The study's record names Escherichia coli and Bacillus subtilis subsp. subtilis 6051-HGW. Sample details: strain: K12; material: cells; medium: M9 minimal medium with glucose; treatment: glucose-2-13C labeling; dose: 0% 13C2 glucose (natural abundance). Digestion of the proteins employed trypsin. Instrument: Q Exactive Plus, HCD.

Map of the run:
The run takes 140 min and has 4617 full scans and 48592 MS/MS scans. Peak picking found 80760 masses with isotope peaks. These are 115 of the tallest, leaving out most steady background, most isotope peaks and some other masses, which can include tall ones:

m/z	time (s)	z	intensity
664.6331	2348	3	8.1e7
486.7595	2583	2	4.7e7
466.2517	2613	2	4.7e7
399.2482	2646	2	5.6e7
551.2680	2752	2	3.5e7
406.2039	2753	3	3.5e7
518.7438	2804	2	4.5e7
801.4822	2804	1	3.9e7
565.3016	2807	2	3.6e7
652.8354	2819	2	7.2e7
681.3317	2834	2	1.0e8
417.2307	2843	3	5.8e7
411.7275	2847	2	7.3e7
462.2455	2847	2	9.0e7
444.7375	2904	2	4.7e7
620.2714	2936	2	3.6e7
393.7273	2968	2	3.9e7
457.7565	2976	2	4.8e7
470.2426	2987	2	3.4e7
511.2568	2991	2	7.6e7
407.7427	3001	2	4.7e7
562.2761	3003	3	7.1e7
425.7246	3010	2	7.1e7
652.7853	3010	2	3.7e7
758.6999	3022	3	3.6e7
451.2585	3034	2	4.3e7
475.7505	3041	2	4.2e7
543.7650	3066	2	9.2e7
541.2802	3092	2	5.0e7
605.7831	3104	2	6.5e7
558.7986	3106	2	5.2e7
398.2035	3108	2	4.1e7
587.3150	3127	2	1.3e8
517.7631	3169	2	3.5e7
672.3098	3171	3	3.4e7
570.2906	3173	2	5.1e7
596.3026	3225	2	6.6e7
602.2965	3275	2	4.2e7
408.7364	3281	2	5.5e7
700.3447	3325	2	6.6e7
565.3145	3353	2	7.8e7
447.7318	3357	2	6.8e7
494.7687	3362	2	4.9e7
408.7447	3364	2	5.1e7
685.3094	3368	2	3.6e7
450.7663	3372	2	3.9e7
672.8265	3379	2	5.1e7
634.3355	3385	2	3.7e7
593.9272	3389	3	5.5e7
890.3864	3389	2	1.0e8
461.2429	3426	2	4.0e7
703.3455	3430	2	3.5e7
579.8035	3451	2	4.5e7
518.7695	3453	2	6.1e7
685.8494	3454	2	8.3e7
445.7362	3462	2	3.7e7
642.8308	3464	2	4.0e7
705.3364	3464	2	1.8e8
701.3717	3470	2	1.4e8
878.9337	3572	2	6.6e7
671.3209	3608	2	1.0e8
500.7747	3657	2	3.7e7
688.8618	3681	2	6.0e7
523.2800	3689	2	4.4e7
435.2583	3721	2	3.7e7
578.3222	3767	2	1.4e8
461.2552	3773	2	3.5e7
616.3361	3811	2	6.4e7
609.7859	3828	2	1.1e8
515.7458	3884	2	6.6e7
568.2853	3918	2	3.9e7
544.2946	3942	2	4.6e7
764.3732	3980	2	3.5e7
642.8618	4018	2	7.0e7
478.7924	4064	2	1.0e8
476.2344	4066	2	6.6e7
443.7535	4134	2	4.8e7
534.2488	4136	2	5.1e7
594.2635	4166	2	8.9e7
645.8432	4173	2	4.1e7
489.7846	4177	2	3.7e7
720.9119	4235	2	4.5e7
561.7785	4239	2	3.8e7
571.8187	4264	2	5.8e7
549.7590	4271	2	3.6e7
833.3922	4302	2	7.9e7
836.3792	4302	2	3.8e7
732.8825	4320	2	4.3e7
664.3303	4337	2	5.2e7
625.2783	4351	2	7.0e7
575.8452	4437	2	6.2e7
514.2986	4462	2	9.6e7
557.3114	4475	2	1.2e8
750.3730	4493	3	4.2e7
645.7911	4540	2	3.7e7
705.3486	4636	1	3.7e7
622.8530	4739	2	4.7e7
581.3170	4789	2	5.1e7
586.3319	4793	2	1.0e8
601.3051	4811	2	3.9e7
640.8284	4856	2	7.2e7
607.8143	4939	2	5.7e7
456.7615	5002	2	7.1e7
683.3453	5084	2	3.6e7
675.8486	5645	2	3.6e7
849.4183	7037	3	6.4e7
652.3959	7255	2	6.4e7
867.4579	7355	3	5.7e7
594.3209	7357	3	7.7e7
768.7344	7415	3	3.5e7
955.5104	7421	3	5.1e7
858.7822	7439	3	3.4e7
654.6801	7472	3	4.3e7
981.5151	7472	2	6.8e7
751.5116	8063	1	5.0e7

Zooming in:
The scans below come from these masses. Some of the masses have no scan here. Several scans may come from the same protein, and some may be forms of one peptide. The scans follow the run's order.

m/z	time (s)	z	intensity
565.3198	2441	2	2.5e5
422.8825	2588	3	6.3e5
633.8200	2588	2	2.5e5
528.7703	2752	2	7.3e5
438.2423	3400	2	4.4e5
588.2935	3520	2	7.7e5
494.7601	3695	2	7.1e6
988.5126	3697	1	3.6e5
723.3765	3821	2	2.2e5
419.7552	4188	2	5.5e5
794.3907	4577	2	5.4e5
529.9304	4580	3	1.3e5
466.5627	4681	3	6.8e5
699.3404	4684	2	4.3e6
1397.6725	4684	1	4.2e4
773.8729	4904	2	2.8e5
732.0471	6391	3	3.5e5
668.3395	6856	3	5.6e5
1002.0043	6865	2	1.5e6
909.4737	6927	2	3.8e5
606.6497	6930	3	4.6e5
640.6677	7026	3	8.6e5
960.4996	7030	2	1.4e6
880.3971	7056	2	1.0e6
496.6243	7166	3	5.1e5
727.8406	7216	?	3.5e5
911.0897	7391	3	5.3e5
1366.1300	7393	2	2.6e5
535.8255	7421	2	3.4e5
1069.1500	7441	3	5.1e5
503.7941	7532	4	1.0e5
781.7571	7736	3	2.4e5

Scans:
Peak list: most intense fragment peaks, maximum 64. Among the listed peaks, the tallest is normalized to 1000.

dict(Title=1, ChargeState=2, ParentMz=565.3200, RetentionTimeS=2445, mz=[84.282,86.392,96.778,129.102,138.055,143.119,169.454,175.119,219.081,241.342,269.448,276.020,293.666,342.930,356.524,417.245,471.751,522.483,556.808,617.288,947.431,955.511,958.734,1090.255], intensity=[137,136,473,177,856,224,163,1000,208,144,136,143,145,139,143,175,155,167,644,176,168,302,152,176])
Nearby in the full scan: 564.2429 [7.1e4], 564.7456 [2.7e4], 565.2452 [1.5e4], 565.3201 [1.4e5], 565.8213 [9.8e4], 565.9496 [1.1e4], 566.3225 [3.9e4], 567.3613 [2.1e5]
Peptide call: no confident match

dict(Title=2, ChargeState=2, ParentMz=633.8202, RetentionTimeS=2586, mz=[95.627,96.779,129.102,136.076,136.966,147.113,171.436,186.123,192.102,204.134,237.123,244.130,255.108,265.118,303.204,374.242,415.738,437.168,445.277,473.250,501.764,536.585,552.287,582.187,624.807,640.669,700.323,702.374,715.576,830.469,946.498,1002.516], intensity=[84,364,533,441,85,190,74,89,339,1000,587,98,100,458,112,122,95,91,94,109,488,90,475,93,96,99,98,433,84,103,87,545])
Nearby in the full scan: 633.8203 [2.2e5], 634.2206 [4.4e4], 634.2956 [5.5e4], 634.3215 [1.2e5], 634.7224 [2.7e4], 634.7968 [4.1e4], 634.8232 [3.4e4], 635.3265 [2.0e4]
Peptide call: YTGN[Deamidated]KDAAAAVGK
Certainty: confident
Marked peaks:
129.102  y1-H2O
136.076  Y immonium
147.113  y1
186.123  y2-H2O
204.134  y2
237.123  a2
244.130  internal N[Deamidated]K
265.118  b2
303.204  y3
374.242  y4
415.738  y9 2+
437.168  b4
445.277  y5
473.250  y10 2+
501.764  y11 2+
552.287  y12 2+
624.807  prec-H2O 2+
702.374  y8
830.469  y9
1002.516  y11

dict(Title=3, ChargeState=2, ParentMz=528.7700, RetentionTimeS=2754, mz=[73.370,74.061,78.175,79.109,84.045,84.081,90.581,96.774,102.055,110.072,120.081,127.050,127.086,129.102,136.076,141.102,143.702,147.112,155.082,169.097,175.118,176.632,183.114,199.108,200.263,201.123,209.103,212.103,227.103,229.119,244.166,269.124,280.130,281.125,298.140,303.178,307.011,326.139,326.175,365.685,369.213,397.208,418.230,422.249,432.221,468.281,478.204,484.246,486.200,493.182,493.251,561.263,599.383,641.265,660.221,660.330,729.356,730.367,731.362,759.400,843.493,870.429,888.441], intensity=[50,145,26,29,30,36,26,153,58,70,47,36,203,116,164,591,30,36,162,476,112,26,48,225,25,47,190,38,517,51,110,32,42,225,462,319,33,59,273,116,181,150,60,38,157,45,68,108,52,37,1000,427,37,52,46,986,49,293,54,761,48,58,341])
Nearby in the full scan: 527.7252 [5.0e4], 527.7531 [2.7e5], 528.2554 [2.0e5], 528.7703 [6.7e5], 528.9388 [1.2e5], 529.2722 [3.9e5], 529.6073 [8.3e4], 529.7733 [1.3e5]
Peptide call: APEVVEEQR
Certainty: confident
Marked peaks:
84.045  E-H2O immonium
102.055  E immonium
141.102  a2
169.097  b2
175.118  y1
199.108  internal PE-CO
201.123  internal EV-CO
227.103  internal PE
229.119  internal EV
280.130  b3-H2O
298.140  b3
303.178  y2
369.213  a4
397.208  b4
432.221  y3
484.246  y8-H2O 2+
493.251  y8 2+
561.263  y4
660.330  y5
759.400  y6
870.429  y7-H2O
888.441  y7

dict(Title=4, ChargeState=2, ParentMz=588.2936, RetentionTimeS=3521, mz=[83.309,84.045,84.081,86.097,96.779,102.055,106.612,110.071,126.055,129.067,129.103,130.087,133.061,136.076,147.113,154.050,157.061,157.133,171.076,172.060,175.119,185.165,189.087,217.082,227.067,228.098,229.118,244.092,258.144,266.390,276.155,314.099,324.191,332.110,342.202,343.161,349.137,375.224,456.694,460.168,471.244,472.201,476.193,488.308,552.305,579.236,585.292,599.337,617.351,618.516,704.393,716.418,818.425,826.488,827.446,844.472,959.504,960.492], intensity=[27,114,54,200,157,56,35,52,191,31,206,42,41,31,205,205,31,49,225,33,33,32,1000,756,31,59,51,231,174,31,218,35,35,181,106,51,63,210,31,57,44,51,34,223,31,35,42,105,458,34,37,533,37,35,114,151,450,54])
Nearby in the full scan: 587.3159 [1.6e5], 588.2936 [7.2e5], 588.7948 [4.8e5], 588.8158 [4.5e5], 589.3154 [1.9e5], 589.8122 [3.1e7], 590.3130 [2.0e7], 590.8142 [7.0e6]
Peptide call: SEDQVELVEK
Certainty: confident
Marked peaks:
84.045  E-H2O immonium
84.081  K-NH3 immonium
86.097  L/I immonium
102.055  E immonium
129.103  y1-H2O
130.087  y1-NH3
147.113  y1
189.087  a2
217.082  b2
229.118  internal VE
244.092  internal DQ
258.144  y2-H2O
276.155  y2
314.099  b3-H2O
324.191  internal VEL-H2O
332.110  b3
342.202  internal VEL
343.161  internal DQV
375.224  y3
460.168  b4
471.244  internal ELVE
472.201  internal EDQV
488.308  y4
599.337  y5-H2O
617.351  y5
716.418  y6
827.446  y7-NH3
844.472  y7
959.504  y8

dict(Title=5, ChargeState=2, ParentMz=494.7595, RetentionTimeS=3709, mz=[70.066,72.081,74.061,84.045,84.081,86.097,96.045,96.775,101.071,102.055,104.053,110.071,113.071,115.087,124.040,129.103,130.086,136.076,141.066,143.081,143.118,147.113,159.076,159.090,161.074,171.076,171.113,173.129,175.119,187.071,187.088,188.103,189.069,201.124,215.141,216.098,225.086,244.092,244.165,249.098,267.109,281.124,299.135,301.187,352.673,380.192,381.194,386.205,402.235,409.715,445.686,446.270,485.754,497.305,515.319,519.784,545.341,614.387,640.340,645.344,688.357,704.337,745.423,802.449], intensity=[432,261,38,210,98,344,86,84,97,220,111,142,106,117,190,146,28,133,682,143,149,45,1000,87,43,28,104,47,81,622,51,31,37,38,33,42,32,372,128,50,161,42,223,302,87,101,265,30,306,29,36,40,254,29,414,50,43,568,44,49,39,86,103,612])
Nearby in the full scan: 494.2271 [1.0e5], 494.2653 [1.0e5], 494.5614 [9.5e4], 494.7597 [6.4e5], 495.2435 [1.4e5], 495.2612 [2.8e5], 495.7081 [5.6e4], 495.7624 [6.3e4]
Peptide call: GEGMVLTGPK
Certainty: confident
Marked peaks:
70.066  P immonium
72.081  V immonium
74.061  T immonium
84.045  E-H2O immonium
84.081  K-NH3 immonium
86.097  L/I immonium
102.055  E immonium
104.053  M immonium
129.103  y1-H2O
130.086  y1-NH3
147.113  y1
159.076  a2
161.074  internal GM-CO
187.071  b2
189.069  internal GM
215.141  internal LT
216.098  a3
244.092  b3
244.165  y2
301.187  y3
402.235  y4
485.754  prec-H2O 2+
497.305  y5-H2O
515.319  y5
614.387  y6
745.423  y7
802.449  y8

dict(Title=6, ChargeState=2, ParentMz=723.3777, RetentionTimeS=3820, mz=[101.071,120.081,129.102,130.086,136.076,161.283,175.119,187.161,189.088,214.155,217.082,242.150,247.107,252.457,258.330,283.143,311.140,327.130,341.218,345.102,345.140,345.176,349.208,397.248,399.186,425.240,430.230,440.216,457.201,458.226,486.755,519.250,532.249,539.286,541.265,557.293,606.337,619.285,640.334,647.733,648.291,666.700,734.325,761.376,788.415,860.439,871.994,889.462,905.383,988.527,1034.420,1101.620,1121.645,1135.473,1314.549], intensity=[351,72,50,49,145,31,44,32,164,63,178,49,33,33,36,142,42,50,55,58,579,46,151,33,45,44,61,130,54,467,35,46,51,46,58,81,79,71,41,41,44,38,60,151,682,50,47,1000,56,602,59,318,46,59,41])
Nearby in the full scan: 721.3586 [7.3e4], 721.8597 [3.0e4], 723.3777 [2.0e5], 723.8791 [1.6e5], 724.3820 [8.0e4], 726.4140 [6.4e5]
Peptide call: SEQLVTPENVTTK
Certainty: confident
Marked peaks:
101.071  Q immonium
129.102  y1-H2O
130.086  y1-NH3
189.088  a2
214.155  internal QL-CO
217.082  b2
242.150  internal QL
327.130  b3-H2O
341.218  internal QLV
345.140  b3
349.208  y3
430.230  a4
440.216  b4-H2O
458.226  b4
539.286  b5-H2O
541.265  internal PENVT
557.293  b5
606.337  y11-H2O 2+
640.334  b6-H2O
788.415  y7
889.462  y8
988.527  y9
1101.620  y10
Looks chimeric with: YFTENGDSPMER, charge 2, m/z 723.30; its peaks: y1 175.119, b2 311.140, y5 619.285, y8 905.383, y9 1034.420, y10 1135.473

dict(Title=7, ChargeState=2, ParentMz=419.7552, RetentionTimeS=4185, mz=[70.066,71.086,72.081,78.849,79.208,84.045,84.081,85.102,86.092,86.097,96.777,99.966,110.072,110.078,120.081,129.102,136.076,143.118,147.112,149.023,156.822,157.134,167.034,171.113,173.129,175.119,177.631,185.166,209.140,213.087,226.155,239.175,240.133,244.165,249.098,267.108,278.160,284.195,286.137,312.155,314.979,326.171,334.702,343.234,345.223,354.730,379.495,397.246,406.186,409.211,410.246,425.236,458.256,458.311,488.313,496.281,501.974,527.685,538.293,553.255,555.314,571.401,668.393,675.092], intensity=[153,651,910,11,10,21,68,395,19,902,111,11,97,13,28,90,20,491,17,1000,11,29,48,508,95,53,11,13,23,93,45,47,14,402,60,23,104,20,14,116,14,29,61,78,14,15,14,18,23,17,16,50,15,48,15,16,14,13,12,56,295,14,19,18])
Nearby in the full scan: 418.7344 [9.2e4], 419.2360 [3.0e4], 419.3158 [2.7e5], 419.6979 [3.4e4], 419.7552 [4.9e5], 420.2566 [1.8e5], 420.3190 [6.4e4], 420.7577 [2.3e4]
Peptide call: VALPDVPK
Certainty: confident
Marked peaks:
70.066  P immonium
72.081  V immonium
84.081  K-NH3 immonium
86.097  L/I immonium
129.102  y1-H2O
143.118  a2
147.112  y1
171.113  b2
213.087  internal PD
226.155  y2-H2O
244.165  y2
278.160  y5 2+
284.195  b3
312.155  internal PDV
326.171  internal LPD
334.702  y6 2+
343.234  y3
425.236  internal LPDV
458.256  y4
496.281  b5
555.314  y5
668.393  y6

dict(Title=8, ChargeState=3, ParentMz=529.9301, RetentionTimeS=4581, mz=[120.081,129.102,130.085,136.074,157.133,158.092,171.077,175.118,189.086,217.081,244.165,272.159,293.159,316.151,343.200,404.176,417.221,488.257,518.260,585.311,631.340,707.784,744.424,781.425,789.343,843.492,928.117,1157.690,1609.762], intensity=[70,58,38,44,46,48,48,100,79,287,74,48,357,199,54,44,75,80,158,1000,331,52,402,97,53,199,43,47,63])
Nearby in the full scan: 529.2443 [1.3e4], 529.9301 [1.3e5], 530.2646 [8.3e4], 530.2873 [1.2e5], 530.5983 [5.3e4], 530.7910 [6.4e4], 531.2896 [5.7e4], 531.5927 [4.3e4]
Peptide call: TGIAFDDSPVPAQNR
Certainty: confident
Marked peaks:
120.081  F immonium
158.092  y1-NH3
175.118  y1
244.165  a3
272.159  b3
293.159  y5 2+
343.200  b4
417.221  y3
488.257  y4
585.311  y5
781.425  y7
789.343  b8-H2O
Looks chimeric with: TDVLIDEVR, charge 2, m/z 530.29; its peaks: b2 217.081, b3 316.151, y4 518.260, y5 631.340, y6 744.424, y7 843.492

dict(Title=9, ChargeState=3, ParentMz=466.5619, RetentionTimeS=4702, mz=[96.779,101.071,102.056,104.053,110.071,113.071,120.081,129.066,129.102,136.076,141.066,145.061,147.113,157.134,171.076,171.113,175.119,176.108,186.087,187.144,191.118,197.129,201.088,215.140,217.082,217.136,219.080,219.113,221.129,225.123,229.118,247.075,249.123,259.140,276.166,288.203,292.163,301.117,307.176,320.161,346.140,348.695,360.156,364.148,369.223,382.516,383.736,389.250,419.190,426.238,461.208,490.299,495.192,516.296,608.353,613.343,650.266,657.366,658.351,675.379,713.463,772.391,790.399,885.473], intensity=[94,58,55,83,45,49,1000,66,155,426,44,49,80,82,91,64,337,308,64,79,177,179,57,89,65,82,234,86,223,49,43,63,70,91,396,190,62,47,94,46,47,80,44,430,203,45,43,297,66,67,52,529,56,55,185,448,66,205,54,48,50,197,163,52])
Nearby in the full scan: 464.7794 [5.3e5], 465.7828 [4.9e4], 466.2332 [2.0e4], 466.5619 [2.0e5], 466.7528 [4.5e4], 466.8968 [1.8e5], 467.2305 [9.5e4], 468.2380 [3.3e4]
Peptide call: FTDMIDGQTITR
Certainty: confident
Marked peaks:
101.071  Q immonium
104.053  M immonium
120.081  F immonium
175.119  y1
186.087  internal GQ
187.144  internal TI-CO
197.129  internal TI-H2O
215.140  internal TI
217.082  internal TD
219.080  internal DM-CO
221.129  a2
229.118  internal ID
247.075  internal DM
249.123  b2
259.140  y2-NH3
276.166  y2
346.140  b3-H2O
360.156  internal DMI
364.148  b3
389.250  y3
461.208  internal TDMI
490.299  y4
495.192  b4
657.366  y6-H2O
658.351  y6-NH3
675.379  y6
772.391  y7-H2O
790.399  y7
885.473  y8-H2O

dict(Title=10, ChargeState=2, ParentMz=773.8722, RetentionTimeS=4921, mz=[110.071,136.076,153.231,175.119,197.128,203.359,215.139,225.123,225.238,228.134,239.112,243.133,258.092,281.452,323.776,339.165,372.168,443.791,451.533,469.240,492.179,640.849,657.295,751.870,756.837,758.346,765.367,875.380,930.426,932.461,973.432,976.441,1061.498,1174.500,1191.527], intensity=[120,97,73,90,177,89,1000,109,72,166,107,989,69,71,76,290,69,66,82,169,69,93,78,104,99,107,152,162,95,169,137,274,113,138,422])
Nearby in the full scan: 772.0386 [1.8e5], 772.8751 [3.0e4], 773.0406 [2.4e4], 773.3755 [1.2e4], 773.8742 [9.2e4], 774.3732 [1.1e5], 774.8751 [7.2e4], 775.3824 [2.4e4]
Peptide call: ELINTTGDYAHIAE
Certainty: fairly confident
Marked peaks:
110.071  H immonium
136.076  Y immonium
215.139  a2
225.123  b2-H2O
228.134  internal IN
243.133  b2
372.168  internal YAH
469.240  y4
765.367  prec-NH3 2+
875.380  y8
976.441  y9
1174.500  y11-NH3
1191.527  y11

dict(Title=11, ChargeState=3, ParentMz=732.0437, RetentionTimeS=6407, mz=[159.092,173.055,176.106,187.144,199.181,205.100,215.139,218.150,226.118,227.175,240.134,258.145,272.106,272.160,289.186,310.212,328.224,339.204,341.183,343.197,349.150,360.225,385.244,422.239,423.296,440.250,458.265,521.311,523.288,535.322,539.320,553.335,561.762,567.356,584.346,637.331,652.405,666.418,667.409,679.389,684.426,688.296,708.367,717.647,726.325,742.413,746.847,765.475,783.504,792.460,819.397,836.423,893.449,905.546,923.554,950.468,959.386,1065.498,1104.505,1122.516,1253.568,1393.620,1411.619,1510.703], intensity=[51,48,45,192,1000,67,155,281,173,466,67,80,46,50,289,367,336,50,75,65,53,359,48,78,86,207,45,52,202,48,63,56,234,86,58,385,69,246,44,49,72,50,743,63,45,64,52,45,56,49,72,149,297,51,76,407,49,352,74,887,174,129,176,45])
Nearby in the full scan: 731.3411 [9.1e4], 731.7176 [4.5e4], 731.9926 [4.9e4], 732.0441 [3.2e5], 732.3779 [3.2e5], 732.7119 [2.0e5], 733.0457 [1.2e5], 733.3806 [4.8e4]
Peptide call: IITIGSVVGTMGN[Deamidated]GGQANYAAAK
Certainty: confident
Marked peaks:
173.055  internal GN[Deamidated]
187.144  internal IT-CO
199.181  a2
215.139  internal IT
218.150  y2
227.175  b2
240.134  internal IGS-H2O
258.145  internal IGS
272.160  y3-NH3
289.186  y3
310.212  b3-H2O
328.224  b3
343.197  y4-NH3
349.150  internal ANY
360.225  y4
385.244  internal ITIG
423.296  b4-H2O
523.288  y5
561.762  y12 2+
567.356  b6-H2O
637.331  y6
666.418  b7-H2O
684.426  b7
708.367  y7
746.847  y16-H2O 2+
783.504  b8
819.397  y8-NH3
836.423  y8
893.449  y9
923.554  b10-H2O
950.468  y10
1065.498  y11
1122.516  y12
1253.568  y13
1393.620  y15-H2O
1411.619  y15
1510.703  y16

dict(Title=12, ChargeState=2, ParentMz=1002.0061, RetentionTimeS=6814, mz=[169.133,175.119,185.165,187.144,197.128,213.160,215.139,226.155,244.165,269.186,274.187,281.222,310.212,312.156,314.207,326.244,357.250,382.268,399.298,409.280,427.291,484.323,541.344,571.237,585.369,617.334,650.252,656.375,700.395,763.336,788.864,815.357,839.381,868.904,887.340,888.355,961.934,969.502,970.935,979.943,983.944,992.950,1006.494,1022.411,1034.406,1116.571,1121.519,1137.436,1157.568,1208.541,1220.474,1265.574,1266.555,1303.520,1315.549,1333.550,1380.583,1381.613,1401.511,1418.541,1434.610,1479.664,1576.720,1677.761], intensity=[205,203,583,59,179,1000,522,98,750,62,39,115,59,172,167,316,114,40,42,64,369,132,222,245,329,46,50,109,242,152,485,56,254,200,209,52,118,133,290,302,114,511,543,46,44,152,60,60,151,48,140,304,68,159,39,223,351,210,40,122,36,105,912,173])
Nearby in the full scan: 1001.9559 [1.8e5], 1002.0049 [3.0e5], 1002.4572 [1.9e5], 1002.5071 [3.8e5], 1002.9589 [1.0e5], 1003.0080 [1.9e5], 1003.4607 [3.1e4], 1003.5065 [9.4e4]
Peptide call: LVITPVDGSDPYEEMIPK
Certainty: confident
Marked peaks:
169.133  internal PV-CO
185.165  a2
187.144  internal IT-CO
197.128  internal PV
213.160  b2
215.139  internal IT
226.155  y2-H2O
244.165  y2
312.156  internal PVD
314.207  internal VIT
326.244  b3
357.250  y3
399.298  a4
409.280  b4-H2O
427.291  b4
571.237  internal PVDGSD
617.334  y5
650.252  internal PYEEM
763.336  internal PYEEMI
788.864  y14 2+
839.381  y15 2+
1006.494  y8
1121.519  y9
1208.541  y10
1265.574  y11
1380.583  y12
1479.664  y13
1576.720  y14
1677.761  y15

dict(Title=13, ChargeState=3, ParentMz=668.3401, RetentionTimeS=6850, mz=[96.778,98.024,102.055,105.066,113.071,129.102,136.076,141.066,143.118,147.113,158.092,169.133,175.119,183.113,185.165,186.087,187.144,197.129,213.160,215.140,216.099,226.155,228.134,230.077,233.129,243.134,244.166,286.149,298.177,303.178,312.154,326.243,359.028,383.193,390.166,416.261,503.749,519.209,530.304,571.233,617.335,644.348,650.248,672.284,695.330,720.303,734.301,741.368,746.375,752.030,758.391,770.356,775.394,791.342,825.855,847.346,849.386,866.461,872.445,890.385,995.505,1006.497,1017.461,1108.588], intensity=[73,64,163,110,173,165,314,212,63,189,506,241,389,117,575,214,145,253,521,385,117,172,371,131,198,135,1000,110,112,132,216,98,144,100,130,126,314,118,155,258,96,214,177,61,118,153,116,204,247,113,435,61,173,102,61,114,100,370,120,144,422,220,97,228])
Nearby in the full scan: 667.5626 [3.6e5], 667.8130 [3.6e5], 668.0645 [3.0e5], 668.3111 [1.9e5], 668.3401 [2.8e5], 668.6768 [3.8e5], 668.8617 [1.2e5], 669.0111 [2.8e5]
Same neutral mass as scan 12, at another charge. Shared peaks include that scan's b2, b3, y2, y5 and y8.
Peptide call: LVITPVDGSDPYEEMIPK
Certainty: fairly confident
Marked peaks:
102.055  E immonium
129.102  y1-H2O
136.076  Y immonium
147.113  y1
185.165  a2
213.160  b2
226.155  y2-H2O
244.166  y2
298.177  internal TPV
312.154  internal PVD
326.243  b3
390.166  internal PYE
503.749  y8 2+
519.209  internal PYEE
571.233  internal PVDGSD
617.335  y5
650.248  internal PYEEM
746.375  y6
1006.497  y8

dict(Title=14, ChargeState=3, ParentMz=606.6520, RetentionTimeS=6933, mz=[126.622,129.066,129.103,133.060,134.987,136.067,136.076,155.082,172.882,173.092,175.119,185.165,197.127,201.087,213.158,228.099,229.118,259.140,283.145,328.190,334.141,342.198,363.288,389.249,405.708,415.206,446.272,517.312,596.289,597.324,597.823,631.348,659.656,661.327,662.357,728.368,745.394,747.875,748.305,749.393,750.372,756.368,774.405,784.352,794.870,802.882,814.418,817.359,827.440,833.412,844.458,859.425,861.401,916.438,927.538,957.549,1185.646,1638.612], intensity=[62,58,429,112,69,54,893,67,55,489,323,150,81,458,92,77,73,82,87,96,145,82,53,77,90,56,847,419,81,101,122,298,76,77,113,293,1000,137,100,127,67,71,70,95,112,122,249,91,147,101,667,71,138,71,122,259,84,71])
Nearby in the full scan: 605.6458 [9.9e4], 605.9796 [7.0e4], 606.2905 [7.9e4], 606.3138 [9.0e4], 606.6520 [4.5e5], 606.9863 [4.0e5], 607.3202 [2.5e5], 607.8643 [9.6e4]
Peptide call: AEFGEVDILVNNAGITR
Certainty: confident
Marked peaks:
129.066  internal AG
173.092  a2
175.119  y1
185.165  internal LV-CO
201.087  b2
213.158  internal LV
229.118  internal EV
259.140  y2-NH3
334.141  internal EFG
389.249  y3
446.272  y4
517.312  y5
631.348  y6
728.368  y7-NH3
745.394  y7
748.305  b7
827.440  y8-NH3
844.458  y8
861.401  b8
957.549  y9
1185.646  y11

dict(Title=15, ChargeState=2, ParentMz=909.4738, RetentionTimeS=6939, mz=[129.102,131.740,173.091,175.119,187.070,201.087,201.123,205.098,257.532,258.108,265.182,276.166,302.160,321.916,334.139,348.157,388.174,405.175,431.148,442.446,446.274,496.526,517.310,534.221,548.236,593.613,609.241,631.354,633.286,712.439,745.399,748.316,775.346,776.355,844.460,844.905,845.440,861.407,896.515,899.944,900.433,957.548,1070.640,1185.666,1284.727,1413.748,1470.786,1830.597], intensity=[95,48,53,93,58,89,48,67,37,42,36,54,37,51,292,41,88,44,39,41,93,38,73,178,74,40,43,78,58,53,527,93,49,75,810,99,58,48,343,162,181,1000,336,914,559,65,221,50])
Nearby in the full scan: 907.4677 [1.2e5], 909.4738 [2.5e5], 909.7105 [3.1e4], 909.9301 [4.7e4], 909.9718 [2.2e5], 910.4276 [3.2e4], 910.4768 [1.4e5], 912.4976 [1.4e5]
The same neutral mass as scan 14, at another charge and at about the same time. The peaks in common include scan 14's y1, y4, y5, y6, y7, y8, y9 and y11.
Peptide call: AEFGEVDILVNNAGITR
Certainty: confident
Marked peaks:
173.091  a2
175.119  y1
187.070  internal GE
201.087  b2
205.098  internal FG
276.166  y2
334.139  internal EFG
348.157  b3
405.175  b4
446.274  y4
517.310  y5
534.221  b5
631.354  y6
633.286  b6
745.399  y7
748.316  b7
844.460  y8
861.407  b8
957.548  y9
1070.640  y10
1185.666  y11
1284.727  y12
1413.748  y13
1470.786  y14

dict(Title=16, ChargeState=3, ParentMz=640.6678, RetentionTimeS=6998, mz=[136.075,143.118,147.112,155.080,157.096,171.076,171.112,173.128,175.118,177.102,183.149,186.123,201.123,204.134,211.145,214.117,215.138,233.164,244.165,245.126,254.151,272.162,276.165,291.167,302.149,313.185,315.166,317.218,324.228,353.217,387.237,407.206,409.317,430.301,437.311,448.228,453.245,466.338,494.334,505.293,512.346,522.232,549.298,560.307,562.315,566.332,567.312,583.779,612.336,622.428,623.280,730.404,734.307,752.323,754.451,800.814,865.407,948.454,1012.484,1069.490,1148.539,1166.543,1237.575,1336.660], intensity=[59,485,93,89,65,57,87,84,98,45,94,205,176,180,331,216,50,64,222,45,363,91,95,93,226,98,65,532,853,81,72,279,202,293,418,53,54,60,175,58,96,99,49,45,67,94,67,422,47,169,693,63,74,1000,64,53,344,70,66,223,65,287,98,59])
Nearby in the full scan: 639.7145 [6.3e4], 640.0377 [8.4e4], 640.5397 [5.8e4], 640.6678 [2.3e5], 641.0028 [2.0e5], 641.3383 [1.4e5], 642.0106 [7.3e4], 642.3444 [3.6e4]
Peptide call: GITVNVVAPGFIETDMTR
Certainty: confident
Marked peaks:
143.118  a2
155.080  internal PG
171.112  b2
173.128  internal TV-CO
175.118  y1
186.123  internal VN-CO
201.123  internal TV
214.117  internal VN
215.138  internal IT
244.165  a3
254.151  b3-H2O
272.162  b3
276.165  y2
302.149  internal PGF
313.185  internal VNV
315.166  internal TVN
353.217  b4-H2O
407.206  y3
522.232  y4
566.332  b6-H2O
567.312  b6-NH3
583.779  y10 2+
623.280  y5
734.307  y6-H2O
752.323  y6
754.451  b8
865.407  y7
1012.484  y8
1069.490  y9
1148.539  y10-H2O
1166.543  y10
1237.575  y11
1336.660  y12

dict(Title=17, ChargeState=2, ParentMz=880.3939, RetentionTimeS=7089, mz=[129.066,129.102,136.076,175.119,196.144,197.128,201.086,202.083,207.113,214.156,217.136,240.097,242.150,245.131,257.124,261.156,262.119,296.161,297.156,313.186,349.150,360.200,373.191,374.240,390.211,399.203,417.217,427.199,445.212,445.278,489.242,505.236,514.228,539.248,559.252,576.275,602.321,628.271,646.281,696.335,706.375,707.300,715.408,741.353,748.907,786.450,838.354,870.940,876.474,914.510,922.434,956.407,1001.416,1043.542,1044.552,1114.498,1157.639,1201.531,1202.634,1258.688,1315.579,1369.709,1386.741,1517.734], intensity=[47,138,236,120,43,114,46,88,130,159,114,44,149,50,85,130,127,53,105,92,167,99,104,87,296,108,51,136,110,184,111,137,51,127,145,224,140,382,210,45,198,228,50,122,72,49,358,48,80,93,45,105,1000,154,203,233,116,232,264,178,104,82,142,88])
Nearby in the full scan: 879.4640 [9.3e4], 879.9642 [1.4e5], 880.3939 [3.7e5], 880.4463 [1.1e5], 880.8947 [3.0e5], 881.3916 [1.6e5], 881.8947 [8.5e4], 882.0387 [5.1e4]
Peptide call: [Gln->pyro-Glu]-QVSFNSIYMMADSGAR
Certainty: confident
Marked peaks:
129.066  internal GA
136.076  Y immonium
175.119  y1
202.083  internal NS
262.119  internal FN
349.150  internal SFN
390.211  y4
427.199  b4-H2O
445.212  b4
505.236  y5
559.252  b5
576.275  y6
628.271  b6-H2O
646.281  b6
741.353  b7-H2O
838.354  y8
922.434  b8
1001.416  y9
1114.498  y10
1201.531  y11
1315.579  y12
Looks chimeric with: QLAEDPFNNWVALNK, charge 2, m/z 879.94; its peaks: b2 242.150, y2 261.156, b3 313.186, y3 374.240, y4 445.278, y10 1202.634, y13 1517.734

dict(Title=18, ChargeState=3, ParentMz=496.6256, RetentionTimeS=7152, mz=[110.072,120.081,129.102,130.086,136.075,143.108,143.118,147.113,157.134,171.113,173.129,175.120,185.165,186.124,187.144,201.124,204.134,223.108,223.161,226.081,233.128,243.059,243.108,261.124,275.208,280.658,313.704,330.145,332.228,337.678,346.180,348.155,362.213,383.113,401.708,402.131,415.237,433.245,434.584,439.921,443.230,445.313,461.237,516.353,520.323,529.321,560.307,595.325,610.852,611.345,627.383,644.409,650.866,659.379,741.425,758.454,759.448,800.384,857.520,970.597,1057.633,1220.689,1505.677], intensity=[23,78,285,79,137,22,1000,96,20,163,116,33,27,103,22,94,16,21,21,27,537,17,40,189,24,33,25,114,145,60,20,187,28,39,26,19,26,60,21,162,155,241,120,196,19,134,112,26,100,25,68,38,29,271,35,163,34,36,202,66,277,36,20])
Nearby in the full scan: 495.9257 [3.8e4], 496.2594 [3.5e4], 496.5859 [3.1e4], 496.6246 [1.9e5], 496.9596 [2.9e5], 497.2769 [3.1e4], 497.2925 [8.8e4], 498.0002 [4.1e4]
Peptide call: GLPYSIVNQALGKK
Certainty: confident
Marked peaks:
129.102  y1-H2O
130.086  y1-NH3
136.075  Y immonium
143.118  a2
147.113  y1
171.113  b2
173.129  internal SI-CO
186.124  internal GK
201.124  internal SI
223.161  y4 2+
233.128  internal PY-CO
243.108  internal NQ
261.124  internal PY
275.208  y2
330.145  internal PYS-H2O
332.228  y3
348.155  internal PYS
439.921  y12 3+
445.313  y4
461.237  internal LPYS
516.353  y5
520.323  y10-H2O 2+
529.321  y10 2+
560.307  internal PYSIV
610.852  y11 2+
627.383  y6-NH3
644.409  y6
650.866  y12-NH3 2+
659.379  y12 2+
741.425  y7-NH3
758.454  y7
857.520  y8
970.597  y9
1057.633  y10
1220.689  y11

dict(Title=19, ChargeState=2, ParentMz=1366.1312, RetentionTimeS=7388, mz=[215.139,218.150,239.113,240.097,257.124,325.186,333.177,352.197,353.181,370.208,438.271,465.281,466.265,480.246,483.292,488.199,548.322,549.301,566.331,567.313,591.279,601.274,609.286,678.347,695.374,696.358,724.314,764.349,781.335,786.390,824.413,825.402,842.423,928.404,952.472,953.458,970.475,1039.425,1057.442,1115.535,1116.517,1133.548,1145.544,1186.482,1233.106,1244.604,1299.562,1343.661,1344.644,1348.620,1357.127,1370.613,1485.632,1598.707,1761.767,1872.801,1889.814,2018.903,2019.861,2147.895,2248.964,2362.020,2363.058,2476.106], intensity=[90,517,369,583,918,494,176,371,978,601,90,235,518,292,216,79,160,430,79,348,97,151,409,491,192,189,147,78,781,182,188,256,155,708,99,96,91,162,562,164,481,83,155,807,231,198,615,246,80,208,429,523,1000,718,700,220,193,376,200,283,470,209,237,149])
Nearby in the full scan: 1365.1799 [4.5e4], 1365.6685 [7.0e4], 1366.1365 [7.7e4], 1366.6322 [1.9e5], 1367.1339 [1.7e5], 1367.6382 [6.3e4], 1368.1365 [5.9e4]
Peptide call: QQILTEEQYLDALEEFGDEFDAK
Certainty: confident
Marked peaks:
215.139  internal LT
218.150  y2
239.113  b2-H2O
240.097  b2-NH3
257.124  b2
333.177  y3
352.197  b3-H2O
353.181  b3-NH3
370.208  b3
465.281  b4-H2O
466.265  b4-NH3
480.246  y4
483.292  b4
488.199  internal TEEQ
566.331  b5-H2O
567.313  b5-NH3
591.279  y5-H2O
609.286  y5
695.374  b6-H2O
696.358  b6-NH3
724.314  y6
781.335  y7
824.413  b7-H2O
825.402  b7-NH3
842.423  b7
928.404  y8
952.472  b8-H2O
953.458  b8-NH3
970.475  b8
1039.425  y9-H2O
1057.442  y9
1115.535  b9-H2O
1116.517  b9-NH3
1133.548  b9
1186.482  y10
1299.562  y11
1343.661  b11-H2O
1344.644  b11-NH3
1357.127  prec-H2O 2+
1370.613  y12
1485.632  y13
1598.707  y14
1761.767  y15
1872.801  y16-NH3
1889.814  y16
2018.903  y17
2147.895  y18
2248.964  y19
2362.020  y20

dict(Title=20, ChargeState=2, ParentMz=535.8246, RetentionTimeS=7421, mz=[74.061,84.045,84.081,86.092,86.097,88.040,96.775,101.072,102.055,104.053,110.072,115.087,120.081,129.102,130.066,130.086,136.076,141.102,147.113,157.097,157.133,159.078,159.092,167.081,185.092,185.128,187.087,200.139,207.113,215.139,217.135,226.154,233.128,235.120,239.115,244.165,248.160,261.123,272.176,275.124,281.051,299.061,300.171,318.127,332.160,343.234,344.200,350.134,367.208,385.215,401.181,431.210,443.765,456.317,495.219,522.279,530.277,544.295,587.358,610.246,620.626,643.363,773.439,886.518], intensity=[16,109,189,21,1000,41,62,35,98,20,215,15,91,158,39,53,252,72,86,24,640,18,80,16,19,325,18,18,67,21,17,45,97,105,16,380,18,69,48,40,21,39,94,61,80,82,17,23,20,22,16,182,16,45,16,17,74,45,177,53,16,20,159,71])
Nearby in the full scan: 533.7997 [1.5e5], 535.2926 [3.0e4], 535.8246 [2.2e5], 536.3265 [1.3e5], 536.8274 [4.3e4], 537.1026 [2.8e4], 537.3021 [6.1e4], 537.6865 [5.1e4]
Peptide call: AILWMIVPK
Certainty: confident
Marked peaks:
84.081  K-NH3 immonium
86.097  L/I immonium
104.053  M immonium
129.102  y1-H2O
130.086  y1-NH3
147.113  y1
157.133  a2
159.092  W immonium
185.128  b2
226.154  y2-H2O
244.165  y2
272.176  internal LW-CO
300.171  internal LW
318.127  internal WM
343.234  y3
344.200  internal MIV
431.210  internal LWM
443.765  y7 2+
456.317  y4
530.277  internal WMIV
544.295  internal ILWM
587.358  y5
773.439  y6
886.518  y7

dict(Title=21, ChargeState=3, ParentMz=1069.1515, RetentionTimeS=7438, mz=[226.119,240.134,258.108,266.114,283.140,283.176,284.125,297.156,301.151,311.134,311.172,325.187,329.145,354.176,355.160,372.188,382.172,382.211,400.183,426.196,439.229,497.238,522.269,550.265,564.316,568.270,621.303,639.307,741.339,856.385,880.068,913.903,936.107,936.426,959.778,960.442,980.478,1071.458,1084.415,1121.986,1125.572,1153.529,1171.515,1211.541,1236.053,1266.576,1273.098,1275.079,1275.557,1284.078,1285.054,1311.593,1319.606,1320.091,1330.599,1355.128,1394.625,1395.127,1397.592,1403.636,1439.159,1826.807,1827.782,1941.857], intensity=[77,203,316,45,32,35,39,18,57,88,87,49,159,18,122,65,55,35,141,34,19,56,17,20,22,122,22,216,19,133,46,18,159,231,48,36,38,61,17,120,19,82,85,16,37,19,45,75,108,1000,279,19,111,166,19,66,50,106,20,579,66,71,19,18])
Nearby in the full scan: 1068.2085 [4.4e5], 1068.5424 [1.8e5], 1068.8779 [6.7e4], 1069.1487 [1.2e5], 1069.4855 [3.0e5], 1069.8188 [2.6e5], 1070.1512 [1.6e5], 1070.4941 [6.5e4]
Peptide call: AAGEAPAAPQVTAEDASASLAELLNAGLGGSDNE with a calcium ion in place of two protons (+37.947 Da) (unlocalised)
Certainty: tentative
Marked peaks:
301.151  a4
311.134  b4-H2O
329.145  b4
372.188  a5
382.172  b5-H2O
400.183  b5
497.238  b6
550.265  b7-H2O
568.270  b7
621.303  b8-H2O
639.307  b8
1084.415  y11
1397.592  y14
1826.807  y19
1941.857  y20

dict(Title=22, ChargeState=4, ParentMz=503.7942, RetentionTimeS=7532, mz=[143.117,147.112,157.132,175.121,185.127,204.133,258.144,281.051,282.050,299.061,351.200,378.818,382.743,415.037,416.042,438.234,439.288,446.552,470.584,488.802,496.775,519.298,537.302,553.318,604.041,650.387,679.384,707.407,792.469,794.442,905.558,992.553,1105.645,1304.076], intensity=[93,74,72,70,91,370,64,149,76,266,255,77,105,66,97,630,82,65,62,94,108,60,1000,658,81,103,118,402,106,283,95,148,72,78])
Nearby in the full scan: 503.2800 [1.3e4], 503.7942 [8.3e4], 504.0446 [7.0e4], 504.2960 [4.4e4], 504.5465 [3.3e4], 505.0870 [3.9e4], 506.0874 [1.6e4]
Peptide call: RPKEPAILAEISGIVSFGK
Certainty: confident
Marked peaks:
147.112  y1
157.132  internal AI-CO
185.127  internal AI
204.133  y2
258.144  internal KE
351.200  y3
438.234  y4
488.802  b9 2+
519.298  y5-H2O
537.302  y5
553.318  b10 2+
650.387  y6
679.384  b6
707.407  y7
792.469  b7
794.442  y8
905.558  b8
1105.645  b10

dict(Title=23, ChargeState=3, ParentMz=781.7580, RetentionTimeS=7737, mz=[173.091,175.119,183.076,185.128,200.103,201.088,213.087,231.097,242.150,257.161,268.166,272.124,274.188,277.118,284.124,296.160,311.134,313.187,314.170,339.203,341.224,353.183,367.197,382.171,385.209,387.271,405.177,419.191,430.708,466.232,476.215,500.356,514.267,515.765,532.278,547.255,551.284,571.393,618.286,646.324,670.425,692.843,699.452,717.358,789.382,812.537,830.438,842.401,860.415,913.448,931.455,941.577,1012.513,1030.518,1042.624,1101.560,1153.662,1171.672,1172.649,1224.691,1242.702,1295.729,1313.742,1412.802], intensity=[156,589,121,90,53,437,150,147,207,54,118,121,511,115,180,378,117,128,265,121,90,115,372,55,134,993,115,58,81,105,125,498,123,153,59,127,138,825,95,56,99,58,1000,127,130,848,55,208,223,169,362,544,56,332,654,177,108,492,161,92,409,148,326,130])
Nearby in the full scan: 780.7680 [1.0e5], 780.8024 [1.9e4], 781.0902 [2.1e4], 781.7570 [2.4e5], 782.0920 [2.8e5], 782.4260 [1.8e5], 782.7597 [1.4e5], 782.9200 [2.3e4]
Peptide call: EALAFEQAAVAAETELQALLVR
Certainty: confident
Marked peaks:
173.091  a2
175.119  y1
183.076  b2-H2O
185.128  internal AL
200.103  internal QA
201.088  b2
213.087  internal ET-H2O
231.097  internal ET
242.150  internal LQ
257.161  y2-NH3
272.124  internal AAE
274.188  y2
277.118  internal FE
296.160  b3-H2O
313.187  internal LQA
314.170  b3
367.197  b4-H2O
385.209  b4
387.271  y3
405.177  internal FEQ
476.215  internal AFEQ
500.356  y4
514.267  b5-H2O
532.278  b5
571.393  y5
699.452  y6
789.382  b7
812.537  y7
842.401  b8-H2O
860.415  b8
913.448  b9-H2O
931.455  b9
941.577  y8
1012.513  b10-H2O
1030.518  b10
1042.624  y9
1101.560  b11
1153.662  y10-H2O
1171.672  y10
1224.691  y11-H2O
1242.702  y11
1295.729  y12-H2O
1313.742  y12
1412.802  y13

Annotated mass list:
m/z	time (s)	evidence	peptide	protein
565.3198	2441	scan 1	not assigned	-
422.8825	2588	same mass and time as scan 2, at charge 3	YTGN[Deamidated]KDAAAAVGK	rplR
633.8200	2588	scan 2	YTGN[Deamidated]KDAAAAVGK	rplR
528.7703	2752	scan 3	APEVVEEQR	rlmN
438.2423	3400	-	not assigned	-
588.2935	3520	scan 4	SEDQVELVEK	acnA
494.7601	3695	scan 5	GEGMVLTGPK	rpoC
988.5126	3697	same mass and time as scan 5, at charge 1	GEGMVLTGPK	rpoC
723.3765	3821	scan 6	SEQLVTPENVTTK	rlmN
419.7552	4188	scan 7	VALPDVPK	acnA
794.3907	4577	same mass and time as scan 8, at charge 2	TGIAFDDSPVPAQNR	fadL
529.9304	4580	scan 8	TGIAFDDSPVPAQNR	fadL
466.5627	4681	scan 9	FTDMIDGQTITR	rpoC
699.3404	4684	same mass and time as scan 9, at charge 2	FTDMIDGQTITR	rpoC
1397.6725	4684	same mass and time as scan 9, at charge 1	FTDMIDGQTITR	rpoC
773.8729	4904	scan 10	ELINTTGDYAHIAE	truD
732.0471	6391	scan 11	IITIGSVVGTMGN[Deamidated]GGQANYAAAK	fabG
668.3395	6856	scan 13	LVITPVDGSDPYEEMIPK	rpoC
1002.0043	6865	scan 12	LVITPVDGSDPYEEMIPK	rpoC
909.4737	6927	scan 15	AEFGEVDILVNNAGITR	fabG
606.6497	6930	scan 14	AEFGEVDILVNNAGITR	fabG
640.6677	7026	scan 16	GITVNVVAPGFIETDMTR	fabG
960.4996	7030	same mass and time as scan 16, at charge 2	GITVNVVAPGFIETDMTR	fabG
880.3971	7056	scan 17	[Gln->pyro-Glu]-QVSFNSIYMMADSGAR	rpoC
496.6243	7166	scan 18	GLPYSIVNQALGKK	rpoC
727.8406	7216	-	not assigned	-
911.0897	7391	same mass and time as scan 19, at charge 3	QQILTEEQYLDALEEFGDEFDAK	rpoC
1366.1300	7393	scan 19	QQILTEEQYLDALEEFGDEFDAK	rpoC
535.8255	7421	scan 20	AILWMIVPK	rpoC
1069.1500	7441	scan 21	AAGEAPAAPQVTAEDASASLAELLNAGLGGSDNE with a calcium ion in place of two protons (+37.947 Da) (unlocalised) (only a guess)	rpoC, if the peptide is right
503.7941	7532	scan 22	RPKEPAILAEISGIVSFGK	rpoC
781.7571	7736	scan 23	EALAFEQAAVAAETELQALLVR	truD

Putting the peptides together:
- Scans 3 and 6: 2 peptides of Dual-specificity RNA methyltransferase RlmN (rlmN, Q8XAA4). These scans cover residues 2-14 and 79-87 of its 384 residues.
- Scans 4 and 7: 2 peptides of Aconitate hydratase A (acnA, P25516). These scans cover residues 333-342 and 384-391 of its 891 residues.
- Scans 5, 9, 12, 13, 17, 18, 19, 20 and 22: 8 peptides of DNA-directed RNA polymerase subunit beta' (rpoC, P0A8T8). These scans cover residues 157-179, 522-531, 577-599, 716-731, 1037-1048, 1149-1167 and 1175-1192 of its 1407 residues. Scan 21 may belong here too.
- Scans 10 and 23: 2 peptides of tRNA pseudouridine synthase D (truD, Q57261). These scans cover residues 270-291 and 336-349 of its 349 residues.
- Scans 11, 14, 15 and 16: 3 peptides of 3-oxoacyl-[acyl-carrier-protein] reductase FabG (fabG, P0AEK2). These scans cover residues 75-91, 133-155 and 173-190 of its 244 residues.